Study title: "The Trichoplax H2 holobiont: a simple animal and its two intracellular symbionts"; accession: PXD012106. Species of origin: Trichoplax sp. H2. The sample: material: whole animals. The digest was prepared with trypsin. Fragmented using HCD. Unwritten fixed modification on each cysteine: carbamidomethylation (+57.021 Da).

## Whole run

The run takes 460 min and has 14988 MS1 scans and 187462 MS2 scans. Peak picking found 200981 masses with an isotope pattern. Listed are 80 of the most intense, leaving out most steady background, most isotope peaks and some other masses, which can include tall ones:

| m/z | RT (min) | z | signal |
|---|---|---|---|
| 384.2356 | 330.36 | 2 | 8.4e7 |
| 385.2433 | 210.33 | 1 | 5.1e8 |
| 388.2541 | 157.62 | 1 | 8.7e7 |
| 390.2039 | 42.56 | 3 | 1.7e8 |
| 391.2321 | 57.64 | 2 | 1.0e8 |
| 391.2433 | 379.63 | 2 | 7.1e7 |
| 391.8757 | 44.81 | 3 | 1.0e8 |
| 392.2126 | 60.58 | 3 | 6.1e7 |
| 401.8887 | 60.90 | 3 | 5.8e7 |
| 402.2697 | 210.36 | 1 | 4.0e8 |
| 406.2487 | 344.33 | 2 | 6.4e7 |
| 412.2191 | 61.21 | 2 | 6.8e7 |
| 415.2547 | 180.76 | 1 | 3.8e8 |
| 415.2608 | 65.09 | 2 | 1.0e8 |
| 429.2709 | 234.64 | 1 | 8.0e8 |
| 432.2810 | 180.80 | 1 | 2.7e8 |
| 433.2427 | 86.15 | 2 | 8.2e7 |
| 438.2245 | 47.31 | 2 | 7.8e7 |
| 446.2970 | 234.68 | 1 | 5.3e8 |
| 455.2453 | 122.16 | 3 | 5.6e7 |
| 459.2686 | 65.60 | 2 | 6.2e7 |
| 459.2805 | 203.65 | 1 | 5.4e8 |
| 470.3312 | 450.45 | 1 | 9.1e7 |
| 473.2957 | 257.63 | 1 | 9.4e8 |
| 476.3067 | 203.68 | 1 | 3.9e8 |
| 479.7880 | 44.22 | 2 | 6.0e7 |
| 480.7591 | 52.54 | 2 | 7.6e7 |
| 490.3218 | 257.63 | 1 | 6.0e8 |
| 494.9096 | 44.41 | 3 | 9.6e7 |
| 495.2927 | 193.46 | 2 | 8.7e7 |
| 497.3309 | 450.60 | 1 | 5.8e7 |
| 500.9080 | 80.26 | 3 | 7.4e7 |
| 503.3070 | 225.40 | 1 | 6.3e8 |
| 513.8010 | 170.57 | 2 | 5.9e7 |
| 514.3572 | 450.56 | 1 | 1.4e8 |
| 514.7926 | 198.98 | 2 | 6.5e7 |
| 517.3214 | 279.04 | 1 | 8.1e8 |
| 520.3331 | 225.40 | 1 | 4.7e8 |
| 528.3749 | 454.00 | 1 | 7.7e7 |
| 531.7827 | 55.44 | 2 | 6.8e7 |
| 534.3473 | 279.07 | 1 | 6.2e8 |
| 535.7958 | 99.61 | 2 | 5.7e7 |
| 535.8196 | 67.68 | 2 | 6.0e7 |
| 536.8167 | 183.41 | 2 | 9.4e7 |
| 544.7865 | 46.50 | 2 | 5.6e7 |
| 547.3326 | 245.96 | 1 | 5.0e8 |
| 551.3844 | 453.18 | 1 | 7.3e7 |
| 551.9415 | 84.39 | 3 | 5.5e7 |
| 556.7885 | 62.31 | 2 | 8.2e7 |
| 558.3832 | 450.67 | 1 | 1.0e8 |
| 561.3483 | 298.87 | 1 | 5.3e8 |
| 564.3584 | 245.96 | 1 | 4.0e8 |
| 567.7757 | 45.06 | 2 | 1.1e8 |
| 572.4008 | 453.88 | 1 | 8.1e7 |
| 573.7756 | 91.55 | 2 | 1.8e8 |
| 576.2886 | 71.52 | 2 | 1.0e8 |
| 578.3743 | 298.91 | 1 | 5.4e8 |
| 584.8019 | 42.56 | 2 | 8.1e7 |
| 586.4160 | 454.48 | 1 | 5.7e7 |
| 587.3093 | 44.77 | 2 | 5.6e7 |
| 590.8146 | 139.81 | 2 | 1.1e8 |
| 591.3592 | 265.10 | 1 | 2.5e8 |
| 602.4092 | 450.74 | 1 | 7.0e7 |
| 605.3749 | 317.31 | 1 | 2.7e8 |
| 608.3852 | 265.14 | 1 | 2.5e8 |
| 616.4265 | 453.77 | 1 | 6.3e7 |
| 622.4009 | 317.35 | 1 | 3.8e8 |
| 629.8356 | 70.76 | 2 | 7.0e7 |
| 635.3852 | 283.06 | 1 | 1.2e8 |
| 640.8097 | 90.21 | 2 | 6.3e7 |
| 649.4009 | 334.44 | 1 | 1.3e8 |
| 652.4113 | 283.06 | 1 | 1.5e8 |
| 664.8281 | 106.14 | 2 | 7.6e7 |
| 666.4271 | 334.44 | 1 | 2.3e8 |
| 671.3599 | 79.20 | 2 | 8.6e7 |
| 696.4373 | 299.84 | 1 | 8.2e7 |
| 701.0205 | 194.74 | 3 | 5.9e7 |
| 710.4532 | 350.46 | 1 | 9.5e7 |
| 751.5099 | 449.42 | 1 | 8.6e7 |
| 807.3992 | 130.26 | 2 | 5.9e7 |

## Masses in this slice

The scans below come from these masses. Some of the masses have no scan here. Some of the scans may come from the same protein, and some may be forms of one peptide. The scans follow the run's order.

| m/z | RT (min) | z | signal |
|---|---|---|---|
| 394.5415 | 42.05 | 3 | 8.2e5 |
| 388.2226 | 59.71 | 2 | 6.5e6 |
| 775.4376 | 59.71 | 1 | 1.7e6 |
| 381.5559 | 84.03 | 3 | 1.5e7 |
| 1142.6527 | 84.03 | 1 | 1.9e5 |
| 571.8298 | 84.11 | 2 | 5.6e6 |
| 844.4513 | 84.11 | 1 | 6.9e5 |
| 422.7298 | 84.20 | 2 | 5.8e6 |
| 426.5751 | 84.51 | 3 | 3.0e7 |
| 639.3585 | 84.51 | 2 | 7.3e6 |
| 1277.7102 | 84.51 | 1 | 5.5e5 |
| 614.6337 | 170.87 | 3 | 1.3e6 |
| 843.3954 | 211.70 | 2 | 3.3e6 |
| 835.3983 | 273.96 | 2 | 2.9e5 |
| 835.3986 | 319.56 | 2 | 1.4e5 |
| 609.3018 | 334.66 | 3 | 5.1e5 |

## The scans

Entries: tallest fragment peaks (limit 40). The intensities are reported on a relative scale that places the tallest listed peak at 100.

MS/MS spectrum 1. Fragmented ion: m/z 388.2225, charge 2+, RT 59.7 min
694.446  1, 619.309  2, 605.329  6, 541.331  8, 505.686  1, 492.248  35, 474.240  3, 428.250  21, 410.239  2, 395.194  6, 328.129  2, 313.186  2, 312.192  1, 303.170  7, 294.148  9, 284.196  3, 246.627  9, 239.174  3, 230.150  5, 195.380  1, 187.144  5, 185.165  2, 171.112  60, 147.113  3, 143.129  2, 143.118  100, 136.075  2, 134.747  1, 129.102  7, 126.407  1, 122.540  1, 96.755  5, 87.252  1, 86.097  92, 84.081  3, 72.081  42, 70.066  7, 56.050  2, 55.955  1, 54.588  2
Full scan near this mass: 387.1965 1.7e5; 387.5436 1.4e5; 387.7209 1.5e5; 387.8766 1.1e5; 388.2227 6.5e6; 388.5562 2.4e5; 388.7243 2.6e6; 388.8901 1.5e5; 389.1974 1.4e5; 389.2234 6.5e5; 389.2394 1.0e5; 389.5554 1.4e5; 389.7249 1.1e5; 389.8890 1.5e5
Ranking:
  AVLPTM[Oxidation]K, 99%
Source protein: Retinol dehydrogenase 8 (TRIADDRAFT_63470, B3RJC7, Trichoplax adhaerens)
Identified fragments: 70.066 [immonium P]; 72.081 [immonium V]; 84.081 [immonium K-17]; 86.097 [immonium L/I]; 129.102 [y1-18]; 143.118 [a2]; 147.113 [y1]; 171.112 [b2]; 230.150 [y2-64]; 246.627 [y4(2+)]; 284.196 [b3]; 294.148 [y2]; 303.170 [y5(2+)]; 312.192 [internal LPT]; 395.194 [y3]; 428.250 [y4-64]; 474.240 [y4-18]; 492.248 [y4]; 541.331 [y5-64]; 605.329 [y5]

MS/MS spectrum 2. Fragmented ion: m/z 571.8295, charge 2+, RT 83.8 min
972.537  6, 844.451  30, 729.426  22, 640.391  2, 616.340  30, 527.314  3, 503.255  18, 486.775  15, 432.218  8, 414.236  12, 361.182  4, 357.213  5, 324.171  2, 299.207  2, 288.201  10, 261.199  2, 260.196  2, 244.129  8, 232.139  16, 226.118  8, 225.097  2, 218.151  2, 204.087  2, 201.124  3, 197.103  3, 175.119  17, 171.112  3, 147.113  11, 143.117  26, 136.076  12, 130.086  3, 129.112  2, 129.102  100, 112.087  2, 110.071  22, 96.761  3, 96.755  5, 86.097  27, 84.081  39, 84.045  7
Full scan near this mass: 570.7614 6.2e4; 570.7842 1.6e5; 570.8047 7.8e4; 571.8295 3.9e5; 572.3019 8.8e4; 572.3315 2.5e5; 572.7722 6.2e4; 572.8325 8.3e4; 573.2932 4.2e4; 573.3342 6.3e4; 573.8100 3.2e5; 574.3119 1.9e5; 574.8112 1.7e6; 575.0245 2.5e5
Ranking:
  AVKDIIAAEGR, 99%
Source protein: Retinol dehydrogenase 8 (TRIADDRAFT_63470, B3RJC7, Trichoplax adhaerens)
Identified fragments: 84.045 [immonium E-18]; 84.081 [immonium K-17]; 86.097 [immonium L/I]; 112.087 [immonium R-17]; 129.112 [immonium R]; 143.117 [a2]; 171.112 [b2]; 175.119 [y1]; 232.139 [y2]; 244.129 [internal KD]; 299.207 [b3]; 357.213 [internal KDI]; 361.182 [y3]; 414.236 [b4]; 432.218 [y4]; 486.775 [y9(2+)]; 503.255 [y5]; 527.314 [b5]; 616.340 [y6]; 640.391 [b6]; 729.426 [y7]; 844.451 [y8]; 972.537 [y9]

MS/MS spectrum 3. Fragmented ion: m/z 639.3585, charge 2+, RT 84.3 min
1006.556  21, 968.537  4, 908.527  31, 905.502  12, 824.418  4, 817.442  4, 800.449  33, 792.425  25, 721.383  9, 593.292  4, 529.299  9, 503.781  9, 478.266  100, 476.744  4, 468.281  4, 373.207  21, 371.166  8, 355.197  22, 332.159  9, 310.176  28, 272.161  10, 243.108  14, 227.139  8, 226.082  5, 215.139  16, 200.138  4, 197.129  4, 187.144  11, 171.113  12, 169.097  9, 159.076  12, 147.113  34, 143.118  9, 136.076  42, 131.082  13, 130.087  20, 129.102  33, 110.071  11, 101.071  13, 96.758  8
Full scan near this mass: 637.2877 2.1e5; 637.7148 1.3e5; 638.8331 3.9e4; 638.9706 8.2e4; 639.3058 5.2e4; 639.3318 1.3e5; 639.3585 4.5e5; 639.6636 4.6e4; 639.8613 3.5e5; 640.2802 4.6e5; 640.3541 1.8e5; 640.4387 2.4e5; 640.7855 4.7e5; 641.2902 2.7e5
Ranking:
  SAITLAKDPAYK, 99%
Source protein: Retinol dehydrogenase 8 (TRIADDRAFT_63470, B3RJC7, Trichoplax adhaerens)
Identified fragments: 129.102 [y1-18]; 130.087 [y1-17]; 131.082 [a2]; 136.076 [immonium Y]; 147.113 [y1]; 159.076 [b2]; 169.097 [internal PA]; 187.144 [internal IT-28]; 197.129 [internal IT-18]; 200.138 [internal AK]; 215.139 [internal IT]; 272.161 [b3]; 310.176 [y2]; 332.159 [internal PAY]; 355.197 [b4-18]; 373.207 [b4]; 468.281 [b5-18]; 478.266 [y4]; 503.781 [y9(2+)]; 593.292 [y5]; 721.383 [y6]; 792.425 [y7]; 800.449 [b8]; 905.502 [y8]; 968.537 [b10]; 1006.556 [y9]

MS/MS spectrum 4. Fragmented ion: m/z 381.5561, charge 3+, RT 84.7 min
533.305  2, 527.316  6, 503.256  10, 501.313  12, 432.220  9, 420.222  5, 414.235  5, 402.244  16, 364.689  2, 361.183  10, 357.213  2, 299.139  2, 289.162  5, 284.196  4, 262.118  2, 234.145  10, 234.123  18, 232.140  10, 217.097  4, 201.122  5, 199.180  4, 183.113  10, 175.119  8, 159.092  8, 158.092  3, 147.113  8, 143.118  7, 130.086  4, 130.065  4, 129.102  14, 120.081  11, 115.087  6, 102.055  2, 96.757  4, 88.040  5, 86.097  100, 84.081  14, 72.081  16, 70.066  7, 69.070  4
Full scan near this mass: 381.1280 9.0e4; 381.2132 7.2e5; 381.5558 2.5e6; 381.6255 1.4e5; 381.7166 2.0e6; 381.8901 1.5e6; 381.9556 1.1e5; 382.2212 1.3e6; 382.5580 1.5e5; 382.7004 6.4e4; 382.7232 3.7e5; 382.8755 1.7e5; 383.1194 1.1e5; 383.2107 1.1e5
The same neutral mass as scan 2, at another charge. The peaks in common include that scan's b4, b5, y1, y2, y3, y4 and y5.
Ranking:
  AVKDIIAAEGR, 99%
Source protein: Retinol dehydrogenase 8 (TRIADDRAFT_63470, B3RJC7, Trichoplax adhaerens)
Identified fragments: 72.081 [immonium V]; 84.081 [immonium K-17]; 86.097 [immonium L/I]; 88.040 [immonium D]; 102.055 [immonium E]; 143.118 [a2]; 158.092 [y1-17]; 175.119 [y1]; 232.140 [y2]; 357.213 [internal KDI]; 361.183 [y3]; 414.235 [b4]; 432.220 [y4]; 503.256 [y5]; 527.316 [b5]

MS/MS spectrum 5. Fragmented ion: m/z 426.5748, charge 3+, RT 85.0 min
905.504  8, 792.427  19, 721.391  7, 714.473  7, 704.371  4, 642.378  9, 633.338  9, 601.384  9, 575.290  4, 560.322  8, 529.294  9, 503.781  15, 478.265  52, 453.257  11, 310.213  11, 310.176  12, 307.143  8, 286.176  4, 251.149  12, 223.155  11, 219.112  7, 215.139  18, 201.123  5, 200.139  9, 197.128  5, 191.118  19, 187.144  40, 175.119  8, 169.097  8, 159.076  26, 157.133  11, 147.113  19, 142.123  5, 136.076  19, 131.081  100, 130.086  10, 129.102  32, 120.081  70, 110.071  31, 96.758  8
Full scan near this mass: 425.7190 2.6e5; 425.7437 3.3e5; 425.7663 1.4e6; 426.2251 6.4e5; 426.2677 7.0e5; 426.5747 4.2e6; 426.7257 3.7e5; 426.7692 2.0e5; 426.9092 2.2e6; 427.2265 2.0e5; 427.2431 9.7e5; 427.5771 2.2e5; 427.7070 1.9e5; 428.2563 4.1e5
Same neutral mass as scan 3, at another charge. The peaks in common include that scan's b2, y1, y2, y4, y6, y7, y8 and y9(2+).
Ranking:
  SAITLAKDPAYK, 99%
Source protein: Retinol dehydrogenase 8 (TRIADDRAFT_63470, B3RJC7, Trichoplax adhaerens)
Identified fragments: 129.102 [y1-18]; 130.086 [y1-17]; 131.081 [a2]; 136.076 [immonium Y]; 147.113 [y1]; 159.076 [b2]; 169.097 [internal PA]; 187.144 [internal IT-28]; 197.128 [internal IT-18]; 200.139 [internal AK]; 215.139 [internal IT]; 286.176 [internal AIT]; 310.176 [y2]; 453.257 [y8(2+)]; 478.265 [y4]; 503.781 [y9(2+)]; 560.322 [y10(2+)]; 721.391 [y6]; 792.427 [y7]; 905.504 [y8]

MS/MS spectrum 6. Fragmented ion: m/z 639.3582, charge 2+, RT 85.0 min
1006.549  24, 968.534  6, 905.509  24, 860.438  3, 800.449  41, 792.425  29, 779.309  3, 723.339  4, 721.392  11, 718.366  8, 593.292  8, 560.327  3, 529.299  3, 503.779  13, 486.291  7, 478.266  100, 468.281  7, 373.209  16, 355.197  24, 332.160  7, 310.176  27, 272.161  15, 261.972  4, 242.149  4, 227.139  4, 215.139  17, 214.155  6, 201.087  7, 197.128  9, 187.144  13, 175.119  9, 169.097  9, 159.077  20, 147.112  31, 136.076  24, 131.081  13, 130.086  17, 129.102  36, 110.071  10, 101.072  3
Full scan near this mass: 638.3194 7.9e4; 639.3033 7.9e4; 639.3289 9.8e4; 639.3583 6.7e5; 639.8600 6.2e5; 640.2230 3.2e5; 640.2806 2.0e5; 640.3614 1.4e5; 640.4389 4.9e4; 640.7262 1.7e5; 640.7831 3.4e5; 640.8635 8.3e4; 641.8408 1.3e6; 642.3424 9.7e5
Same precursor as scan 3. Recurring here: that scan's y2, y4, y5, y6, y7, y8, y9 and y9(2+).
Ranking:
  SAITLAKDPAYK, 99%
Source protein: Retinol dehydrogenase 8 (TRIADDRAFT_63470, B3RJC7, Trichoplax adhaerens)
Identified fragments: 129.102 [y1-18]; 130.086 [y1-17]; 131.081 [a2]; 136.076 [immonium Y]; 147.112 [y1]; 159.077 [b2]; 169.097 [internal PA]; 187.144 [internal IT-28]; 197.128 [internal IT-18]; 215.139 [internal IT]; 272.161 [b3]; 310.176 [y2]; 332.160 [internal PAY]; 355.197 [b4-18]; 373.209 [b4]; 468.281 [b5-18]; 478.266 [y4]; 486.291 [b5]; 503.779 [y9(2+)]; 560.327 [y10(2+)]; 593.292 [y5]; 721.392 [y6]; 792.425 [y7]; 800.449 [b8]; 905.509 [y8]; 968.534 [b10]; 1006.549 [y9]

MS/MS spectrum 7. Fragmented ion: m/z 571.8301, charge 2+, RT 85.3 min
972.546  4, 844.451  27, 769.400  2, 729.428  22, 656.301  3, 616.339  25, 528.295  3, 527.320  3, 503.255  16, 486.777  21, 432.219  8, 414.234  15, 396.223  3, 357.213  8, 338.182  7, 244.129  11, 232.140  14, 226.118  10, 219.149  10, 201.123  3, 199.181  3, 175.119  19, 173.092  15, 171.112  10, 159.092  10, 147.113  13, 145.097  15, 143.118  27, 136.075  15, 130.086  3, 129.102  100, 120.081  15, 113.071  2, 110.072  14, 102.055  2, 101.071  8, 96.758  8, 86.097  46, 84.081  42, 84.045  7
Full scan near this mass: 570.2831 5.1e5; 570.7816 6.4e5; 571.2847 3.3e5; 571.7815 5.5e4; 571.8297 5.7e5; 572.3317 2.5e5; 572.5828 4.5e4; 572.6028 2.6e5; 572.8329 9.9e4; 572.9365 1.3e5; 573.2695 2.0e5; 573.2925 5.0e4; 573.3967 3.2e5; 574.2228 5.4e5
Same neutral mass as scan 4, at another charge. Recurring here: scan 4's b4, b5, y1, y2, y4 and y5.
Ranking:
  AVKDIIAAEGR, 99%
Source protein: Retinol dehydrogenase 8 (TRIADDRAFT_63470, B3RJC7, Trichoplax adhaerens)
Identified fragments: 84.045 [immonium E-18]; 84.081 [immonium K-17]; 86.097 [immonium L/I]; 102.055 [immonium E]; 143.118 [a2]; 171.112 [b2]; 175.119 [y1]; 232.140 [y2]; 244.129 [internal KD]; 357.213 [internal KDI]; 396.223 [b4-18]; 414.234 [b4]; 432.219 [y4]; 486.777 [y9(2+)]; 503.255 [y5]; 527.320 [b5]; 616.339 [y6]; 729.428 [y7]; 844.451 [y8]; 972.546 [y9]

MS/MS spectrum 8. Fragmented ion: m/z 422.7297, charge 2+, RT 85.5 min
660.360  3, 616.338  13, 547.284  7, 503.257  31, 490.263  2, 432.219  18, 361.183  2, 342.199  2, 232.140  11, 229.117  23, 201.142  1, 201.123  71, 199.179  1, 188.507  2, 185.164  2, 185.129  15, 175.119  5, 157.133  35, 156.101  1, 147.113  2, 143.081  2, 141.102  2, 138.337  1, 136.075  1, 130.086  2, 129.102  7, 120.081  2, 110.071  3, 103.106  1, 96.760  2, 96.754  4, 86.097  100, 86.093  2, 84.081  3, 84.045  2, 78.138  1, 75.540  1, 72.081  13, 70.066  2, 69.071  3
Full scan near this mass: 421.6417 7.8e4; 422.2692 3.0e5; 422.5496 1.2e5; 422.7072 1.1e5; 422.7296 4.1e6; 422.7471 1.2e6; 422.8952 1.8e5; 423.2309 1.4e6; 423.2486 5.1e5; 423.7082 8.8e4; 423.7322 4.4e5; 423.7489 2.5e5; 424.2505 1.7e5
Compared with scan 2, the neutral mass is about 298.20 Da lighter. The peaks in common include that scan's y1, y2, y3, y4, y5 and y6. Moved by the same mass: scan 2's b5 to 229.117 (b2 here), b6 to 342.199 (b3 here).
Ranking:
  DIIAAEGR, 99%
Source protein: Retinol dehydrogenase 8 (TRIADDRAFT_63470, B3RJC7, Trichoplax adhaerens)
Identified fragments: 84.045 [immonium E-18]; 86.097 [immonium L/I]; 143.081 [internal AA]; 157.133 [internal IA-28]; 175.119 [y1]; 185.129 [internal IA]; 201.123 [a2]; 229.117 [b2]; 232.140 [y2]; 342.199 [b3]; 361.183 [y3]; 432.219 [y4]; 503.257 [y5]; 616.338 [y6]

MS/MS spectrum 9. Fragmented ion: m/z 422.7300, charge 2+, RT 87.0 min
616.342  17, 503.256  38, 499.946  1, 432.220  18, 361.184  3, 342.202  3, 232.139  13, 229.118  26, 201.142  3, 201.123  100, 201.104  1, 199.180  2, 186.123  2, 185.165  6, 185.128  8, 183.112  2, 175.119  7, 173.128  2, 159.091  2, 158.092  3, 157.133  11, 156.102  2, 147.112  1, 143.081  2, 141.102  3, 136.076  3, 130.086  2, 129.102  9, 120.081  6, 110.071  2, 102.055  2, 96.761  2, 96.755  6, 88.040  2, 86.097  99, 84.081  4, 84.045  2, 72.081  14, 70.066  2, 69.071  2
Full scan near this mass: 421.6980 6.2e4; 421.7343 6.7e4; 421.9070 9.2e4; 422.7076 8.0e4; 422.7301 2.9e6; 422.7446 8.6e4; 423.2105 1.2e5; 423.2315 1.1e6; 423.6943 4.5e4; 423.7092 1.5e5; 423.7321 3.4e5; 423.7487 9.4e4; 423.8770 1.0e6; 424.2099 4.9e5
Same precursor as scan 8, but 2 min later. Shared peaks include scan 8's b2, b3, y1, y2, y3, y4, y5 and y6.
Ranking:
  DIIAAEGR, 99%
Source protein: Retinol dehydrogenase 8 (TRIADDRAFT_63470, B3RJC7, Trichoplax adhaerens)
Identified fragments: 84.045 [immonium E-18]; 86.097 [immonium L/I]; 88.040 [a1]; 102.055 [immonium E]; 143.081 [internal AA]; 157.133 [internal IA-28]; 158.092 [y1-17]; 175.119 [y1]; 185.128 [internal IA]; 201.123 [a2]; 229.118 [b2]; 232.139 [y2]; 342.202 [b3]; 361.184 [y3]; 432.220 [y4]; 503.256 [y5]; 616.342 [y6]

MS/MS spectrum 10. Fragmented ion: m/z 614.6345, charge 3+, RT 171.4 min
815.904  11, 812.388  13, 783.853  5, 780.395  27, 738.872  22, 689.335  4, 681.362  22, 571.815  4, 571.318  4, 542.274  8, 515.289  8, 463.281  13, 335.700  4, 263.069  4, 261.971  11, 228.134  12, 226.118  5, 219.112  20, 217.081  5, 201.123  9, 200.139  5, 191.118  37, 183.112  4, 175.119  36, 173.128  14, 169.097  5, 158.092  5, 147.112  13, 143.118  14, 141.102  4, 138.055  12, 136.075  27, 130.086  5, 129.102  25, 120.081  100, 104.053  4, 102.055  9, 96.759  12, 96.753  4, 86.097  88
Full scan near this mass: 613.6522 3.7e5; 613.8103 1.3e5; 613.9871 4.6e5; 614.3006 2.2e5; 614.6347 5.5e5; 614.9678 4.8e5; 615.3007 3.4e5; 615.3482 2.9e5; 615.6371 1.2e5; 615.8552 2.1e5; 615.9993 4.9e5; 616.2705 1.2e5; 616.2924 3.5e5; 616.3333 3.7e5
Ranking:
  FAM[Oxidation]DGYSEALAPELRR, 90%
Source protein: Retinol dehydrogenase 8 (TRIADDRAFT_63470, B3RJC7, Trichoplax adhaerens)
Identified fragments: 86.097 [immonium L/I]; 102.055 [immonium E]; 104.053 [immonium M]; 120.081 [immonium F]; 136.075 [immonium Y]; 141.102 [internal AP-28]; 158.092 [y1-17]; 169.097 [internal AP]; 175.119 [y1]; 191.118 [a2]; 217.081 [internal SE]; 219.112 [b2]; 263.069 [internal M[Oxidation]D]; 335.700 [y5(2+)]; 463.281 [y8(2+)]; 571.318 [y10(2+)]; 571.815 [y10(2+) M+1]; 681.362 [y12(2+)]; 738.872 [y13(2+)]; 780.395 [y14-64(2+)]; 812.388 [y14(2+)]

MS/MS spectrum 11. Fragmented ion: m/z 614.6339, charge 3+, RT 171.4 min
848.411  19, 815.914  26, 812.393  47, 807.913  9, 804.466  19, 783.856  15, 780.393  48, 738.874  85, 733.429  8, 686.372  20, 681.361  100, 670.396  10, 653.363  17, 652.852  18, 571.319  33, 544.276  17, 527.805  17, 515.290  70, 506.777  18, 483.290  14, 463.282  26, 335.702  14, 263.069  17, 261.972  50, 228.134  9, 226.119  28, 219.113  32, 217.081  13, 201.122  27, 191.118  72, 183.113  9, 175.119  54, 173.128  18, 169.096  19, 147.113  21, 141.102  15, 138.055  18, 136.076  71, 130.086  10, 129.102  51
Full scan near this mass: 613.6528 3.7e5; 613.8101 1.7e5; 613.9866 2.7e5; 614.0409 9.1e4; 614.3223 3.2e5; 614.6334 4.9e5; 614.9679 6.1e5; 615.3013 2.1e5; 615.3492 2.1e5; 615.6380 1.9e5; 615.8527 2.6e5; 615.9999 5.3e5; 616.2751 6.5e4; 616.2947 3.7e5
Same precursor as scan 10 and at about the same time. Recurring here: scan 10's b2, y1, y5(2+), y8(2+), y10(2+), y12(2+), y13(2+) and y14(2+).
Ranking:
  FAM[Oxidation]DGYSEALAPELRR, 99%
Source protein: Retinol dehydrogenase 8 (TRIADDRAFT_63470, B3RJC7, Trichoplax adhaerens)
Identified fragments: 136.076 [immonium Y]; 141.102 [internal AP-28]; 169.096 [internal AP]; 175.119 [y1]; 191.118 [a2]; 217.081 [internal SE]; 219.113 [b2]; 263.069 [internal M[Oxidation]D]; 335.702 [y5(2+)]; 463.282 [y8(2+)]; 527.805 [y9(2+)]; 571.319 [y10(2+)]; 652.852 [y11(2+)]; 670.396 [y5]; 681.361 [y12(2+)]; 738.874 [y13(2+)]; 780.393 [y14-64(2+)]; 812.393 [y14(2+)]

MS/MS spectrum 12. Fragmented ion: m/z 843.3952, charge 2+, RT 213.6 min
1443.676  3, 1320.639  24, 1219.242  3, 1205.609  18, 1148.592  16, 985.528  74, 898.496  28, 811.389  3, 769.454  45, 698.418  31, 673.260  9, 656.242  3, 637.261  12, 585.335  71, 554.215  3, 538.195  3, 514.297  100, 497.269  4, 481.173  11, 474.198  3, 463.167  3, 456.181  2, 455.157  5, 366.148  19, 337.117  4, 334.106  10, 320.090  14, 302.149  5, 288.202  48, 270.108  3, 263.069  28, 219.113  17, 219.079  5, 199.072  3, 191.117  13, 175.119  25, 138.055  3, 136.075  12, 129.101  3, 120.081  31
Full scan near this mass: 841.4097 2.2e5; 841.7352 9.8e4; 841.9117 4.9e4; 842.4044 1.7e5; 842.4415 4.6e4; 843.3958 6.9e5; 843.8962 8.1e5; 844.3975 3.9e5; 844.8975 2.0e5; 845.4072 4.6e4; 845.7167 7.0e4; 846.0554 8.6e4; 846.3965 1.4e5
Compared with scan 11, the neutral mass is about 156.10 Da lighter. The peaks in common include scan 11's b2 and y1. Shifted by that mass: that scan's y5 to 514.297 (y4 here).
Ranking:
  FAM[Oxidation]DGYSEALAPELR, 99%
Source protein: Retinol dehydrogenase 8 (TRIADDRAFT_63470, B3RJC7, Trichoplax adhaerens)
Identified fragments: 120.081 [immonium F]; 136.075 [immonium Y]; 175.119 [y1]; 191.117 [a2]; 219.079 [internal AM[Oxidation]]; 219.113 [b2]; 263.069 [internal M[Oxidation]D]; 288.202 [y2]; 302.149 [b3-64]; 320.090 [internal M[Oxidation]DG]; 334.106 [internal AM[Oxidation]D]; 366.148 [b3]; 463.167 [b4-18]; 474.198 [b5-64]; 481.173 [b4]; 497.269 [y4-17]; 514.297 [y4]; 538.195 [b5]; 585.335 [y5]; 637.261 [b6-64]; 698.418 [y6]; 769.454 [y7]; 811.389 [prec-64(2+)]; 898.496 [y8]; 985.528 [y9]; 1148.592 [y10]; 1205.609 [y11]; 1320.639 [y12]

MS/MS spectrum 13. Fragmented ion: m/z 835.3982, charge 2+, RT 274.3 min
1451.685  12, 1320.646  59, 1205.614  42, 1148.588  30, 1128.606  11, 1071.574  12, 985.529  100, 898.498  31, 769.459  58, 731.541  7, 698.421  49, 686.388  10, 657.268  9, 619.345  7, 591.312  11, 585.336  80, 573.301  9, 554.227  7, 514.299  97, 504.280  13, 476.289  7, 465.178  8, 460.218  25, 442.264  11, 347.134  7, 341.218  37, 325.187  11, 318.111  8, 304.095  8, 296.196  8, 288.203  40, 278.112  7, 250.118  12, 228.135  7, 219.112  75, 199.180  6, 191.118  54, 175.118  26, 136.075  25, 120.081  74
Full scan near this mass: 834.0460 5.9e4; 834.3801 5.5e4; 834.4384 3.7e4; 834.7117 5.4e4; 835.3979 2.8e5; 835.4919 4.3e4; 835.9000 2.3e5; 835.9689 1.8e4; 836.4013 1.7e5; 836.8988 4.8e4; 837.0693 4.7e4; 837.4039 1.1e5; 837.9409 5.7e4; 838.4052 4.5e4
Against scan 12, the neutral mass is about 15.99 Da lighter. Shared peaks include scan 12's y5, y6, y7, y8, y9, y10, y11 and y12. Moved by the same mass: scan 12's b4 to 465.178.
Ranking:
  FAMDGYSEALAPELR, 99%
Source protein: Retinol dehydrogenase 8 (TRIADDRAFT_63470, B3RJC7, Trichoplax adhaerens)
Identified fragments: 120.081 [immonium F]; 136.075 [immonium Y]; 175.118 [y1]; 191.118 [a2]; 219.112 [b2]; 288.203 [y2]; 304.095 [internal MDG]; 318.111 [internal AMD]; 465.178 [b4]; 514.299 [y4]; 585.336 [y5]; 698.421 [y6]; 769.459 [y7]; 898.498 [y8]; 985.529 [y9]; 1148.588 [y10]; 1205.614 [y11]; 1320.646 [y12]; 1451.685 [y13]

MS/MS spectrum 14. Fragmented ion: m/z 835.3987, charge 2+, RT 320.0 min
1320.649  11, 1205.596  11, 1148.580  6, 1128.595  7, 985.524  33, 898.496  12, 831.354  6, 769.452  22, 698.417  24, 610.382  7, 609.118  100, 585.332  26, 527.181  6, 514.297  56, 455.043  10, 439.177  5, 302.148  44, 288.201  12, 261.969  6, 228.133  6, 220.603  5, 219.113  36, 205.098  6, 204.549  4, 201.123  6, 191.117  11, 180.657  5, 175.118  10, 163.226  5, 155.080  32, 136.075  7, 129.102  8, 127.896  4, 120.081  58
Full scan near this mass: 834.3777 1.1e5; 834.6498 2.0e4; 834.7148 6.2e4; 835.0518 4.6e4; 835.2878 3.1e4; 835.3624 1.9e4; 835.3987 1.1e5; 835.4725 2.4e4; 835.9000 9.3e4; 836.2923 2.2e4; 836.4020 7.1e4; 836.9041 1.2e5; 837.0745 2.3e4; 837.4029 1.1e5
The same precursor as scan 13, but 46 min later. Shared peaks include scan 13's y4, y5, y6, y7, y8, y9, y10 and y12.
Ranking:
  FAMDGYSEALAPELR, 99%
Source protein: Retinol dehydrogenase 8 (TRIADDRAFT_63470, B3RJC7, Trichoplax adhaerens)
Identified fragments: 120.081 [immonium F]; 136.075 [immonium Y]; 175.118 [y1]; 191.117 [a2]; 219.113 [b2]; 288.201 [y2]; 514.297 [y4]; 585.332 [y5]; 698.417 [y6]; 769.452 [y7]; 898.496 [y8]; 985.524 [y9]; 1148.580 [y10]; 1320.649 [y12]

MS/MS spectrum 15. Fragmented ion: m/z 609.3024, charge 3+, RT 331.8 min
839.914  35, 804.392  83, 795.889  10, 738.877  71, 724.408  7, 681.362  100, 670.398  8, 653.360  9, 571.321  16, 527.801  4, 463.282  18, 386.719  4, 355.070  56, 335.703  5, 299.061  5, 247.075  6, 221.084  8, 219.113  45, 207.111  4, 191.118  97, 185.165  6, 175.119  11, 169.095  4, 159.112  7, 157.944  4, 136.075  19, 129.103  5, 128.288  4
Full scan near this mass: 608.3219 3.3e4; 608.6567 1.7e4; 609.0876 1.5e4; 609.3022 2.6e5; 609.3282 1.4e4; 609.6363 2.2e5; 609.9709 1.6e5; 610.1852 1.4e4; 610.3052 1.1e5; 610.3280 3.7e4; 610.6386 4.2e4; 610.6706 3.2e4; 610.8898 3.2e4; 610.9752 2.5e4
Compared with scan 11, this peptide measures about 15.99 Da lighter. Shared peaks include scan 11's y1, y5, y5(2+), y8(2+), y9(2+), y10(2+), y12(2+) and y13(2+). Moved by the same mass, divided by the ion's charge: scan 11's y14(2+) to 804.392.
Ranking:
  FAMDGYSEALAPELRR, 99%
Source protein: Retinol dehydrogenase 8 (TRIADDRAFT_63470, B3RJC7, Trichoplax adhaerens)
Identified fragments: 136.075 [immonium Y]; 169.095 [internal AP]; 175.119 [y1]; 191.118 [a2]; 219.113 [b2]; 247.075 [internal MD]; 335.703 [y5(2+)]; 463.282 [y8(2+)]; 527.801 [y9(2+)]; 571.321 [y10(2+)]; 670.398 [y5]; 681.362 [y12(2+)]; 724.408 [y6-17]; 738.877 [y13(2+)]; 795.889 [y14-17(2+)]; 804.392 [y14(2+)]; 839.914 [y15(2+)]

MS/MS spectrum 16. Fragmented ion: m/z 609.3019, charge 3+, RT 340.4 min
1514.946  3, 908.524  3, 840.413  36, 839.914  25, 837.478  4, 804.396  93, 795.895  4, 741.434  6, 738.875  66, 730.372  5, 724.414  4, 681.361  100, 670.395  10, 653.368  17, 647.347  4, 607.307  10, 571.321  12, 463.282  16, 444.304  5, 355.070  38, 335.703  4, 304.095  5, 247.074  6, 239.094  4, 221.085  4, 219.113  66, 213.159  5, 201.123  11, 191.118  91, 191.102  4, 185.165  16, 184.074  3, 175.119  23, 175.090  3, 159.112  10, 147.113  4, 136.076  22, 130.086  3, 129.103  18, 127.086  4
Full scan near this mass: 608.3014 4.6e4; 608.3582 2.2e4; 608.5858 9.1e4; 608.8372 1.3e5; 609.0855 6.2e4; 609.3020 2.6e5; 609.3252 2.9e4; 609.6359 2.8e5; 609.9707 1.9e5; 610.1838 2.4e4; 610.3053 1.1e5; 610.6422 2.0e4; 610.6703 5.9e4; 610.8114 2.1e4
The same precursor as scan 15, but 9 min later. Recurring here: scan 15's y5, y5(2+), y8(2+), y10(2+), y12(2+), y13(2+), y14(2+) and y15(2+).
Ranking:
  FAMDGYSEALAPELRR, 99%
Source protein: Retinol dehydrogenase 8 (TRIADDRAFT_63470, B3RJC7, Trichoplax adhaerens)
Identified fragments: 136.076 [immonium Y]; 175.119 [y1]; 191.118 [a2]; 219.113 [b2]; 247.074 [internal MD]; 304.095 [internal MDG]; 335.703 [y5(2+)]; 444.304 [y3]; 463.282 [y8(2+)]; 571.321 [y10(2+)]; 653.368 [y5-17]; 670.395 [y5]; 681.361 [y12(2+)]; 724.414 [y6-17]; 738.875 [y13(2+)]; 741.434 [y6]; 804.396 [y14(2+)]; 839.914 [y15(2+)]; 840.413 [y15(2+) M+1]; 908.524 [y8-17]

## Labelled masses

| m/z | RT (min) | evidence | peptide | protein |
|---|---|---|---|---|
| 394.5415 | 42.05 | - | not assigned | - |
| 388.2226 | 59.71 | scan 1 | AVLPTM[Oxidation]K | Retinol dehydrogenase 8 (B3RJC7) |
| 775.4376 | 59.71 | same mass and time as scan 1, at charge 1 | AVLPTM[Oxidation]K | Retinol dehydrogenase 8 (B3RJC7) |
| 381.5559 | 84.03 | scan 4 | AVKDIIAAEGR | Retinol dehydrogenase 8 (B3RJC7) |
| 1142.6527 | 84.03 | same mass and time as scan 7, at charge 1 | AVKDIIAAEGR | Retinol dehydrogenase 8 (B3RJC7) |
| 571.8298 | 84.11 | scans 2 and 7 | AVKDIIAAEGR | Retinol dehydrogenase 8 (B3RJC7) |
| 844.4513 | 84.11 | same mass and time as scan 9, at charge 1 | DIIAAEGR | Retinol dehydrogenase 8 (B3RJC7) |
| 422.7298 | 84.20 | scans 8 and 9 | DIIAAEGR | Retinol dehydrogenase 8 (B3RJC7) |
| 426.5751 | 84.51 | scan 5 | SAITLAKDPAYK | Retinol dehydrogenase 8 (B3RJC7) |
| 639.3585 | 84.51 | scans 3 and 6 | SAITLAKDPAYK | Retinol dehydrogenase 8 (B3RJC7) |
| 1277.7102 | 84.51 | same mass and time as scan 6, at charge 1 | SAITLAKDPAYK | Retinol dehydrogenase 8 (B3RJC7) |
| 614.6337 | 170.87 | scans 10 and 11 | FAM[Oxidation]DGYSEALAPELRR | Retinol dehydrogenase 8 (B3RJC7) |
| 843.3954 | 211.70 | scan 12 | FAM[Oxidation]DGYSEALAPELR | Retinol dehydrogenase 8 (B3RJC7) |
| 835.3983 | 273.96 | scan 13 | FAMDGYSEALAPELR | Retinol dehydrogenase 8 (B3RJC7) |
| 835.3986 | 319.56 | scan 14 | FAMDGYSEALAPELR | Retinol dehydrogenase 8 (B3RJC7) |
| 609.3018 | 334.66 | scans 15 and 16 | FAMDGYSEALAPELRR | Retinol dehydrogenase 8 (B3RJC7) |

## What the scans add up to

- Scans 1, 2, 3, 4, 5, 6, 7, 8, 9, 10, 11, 12, 13, 14, 15 and 16: 6 peptides of Retinol dehydrogenase 8 (TRIADDRAFT_63470, B3RJC7, Trichoplax adhaerens). These scans cover residues 18-29, 71-81, 122-128 and 158-173 of its 292 residues.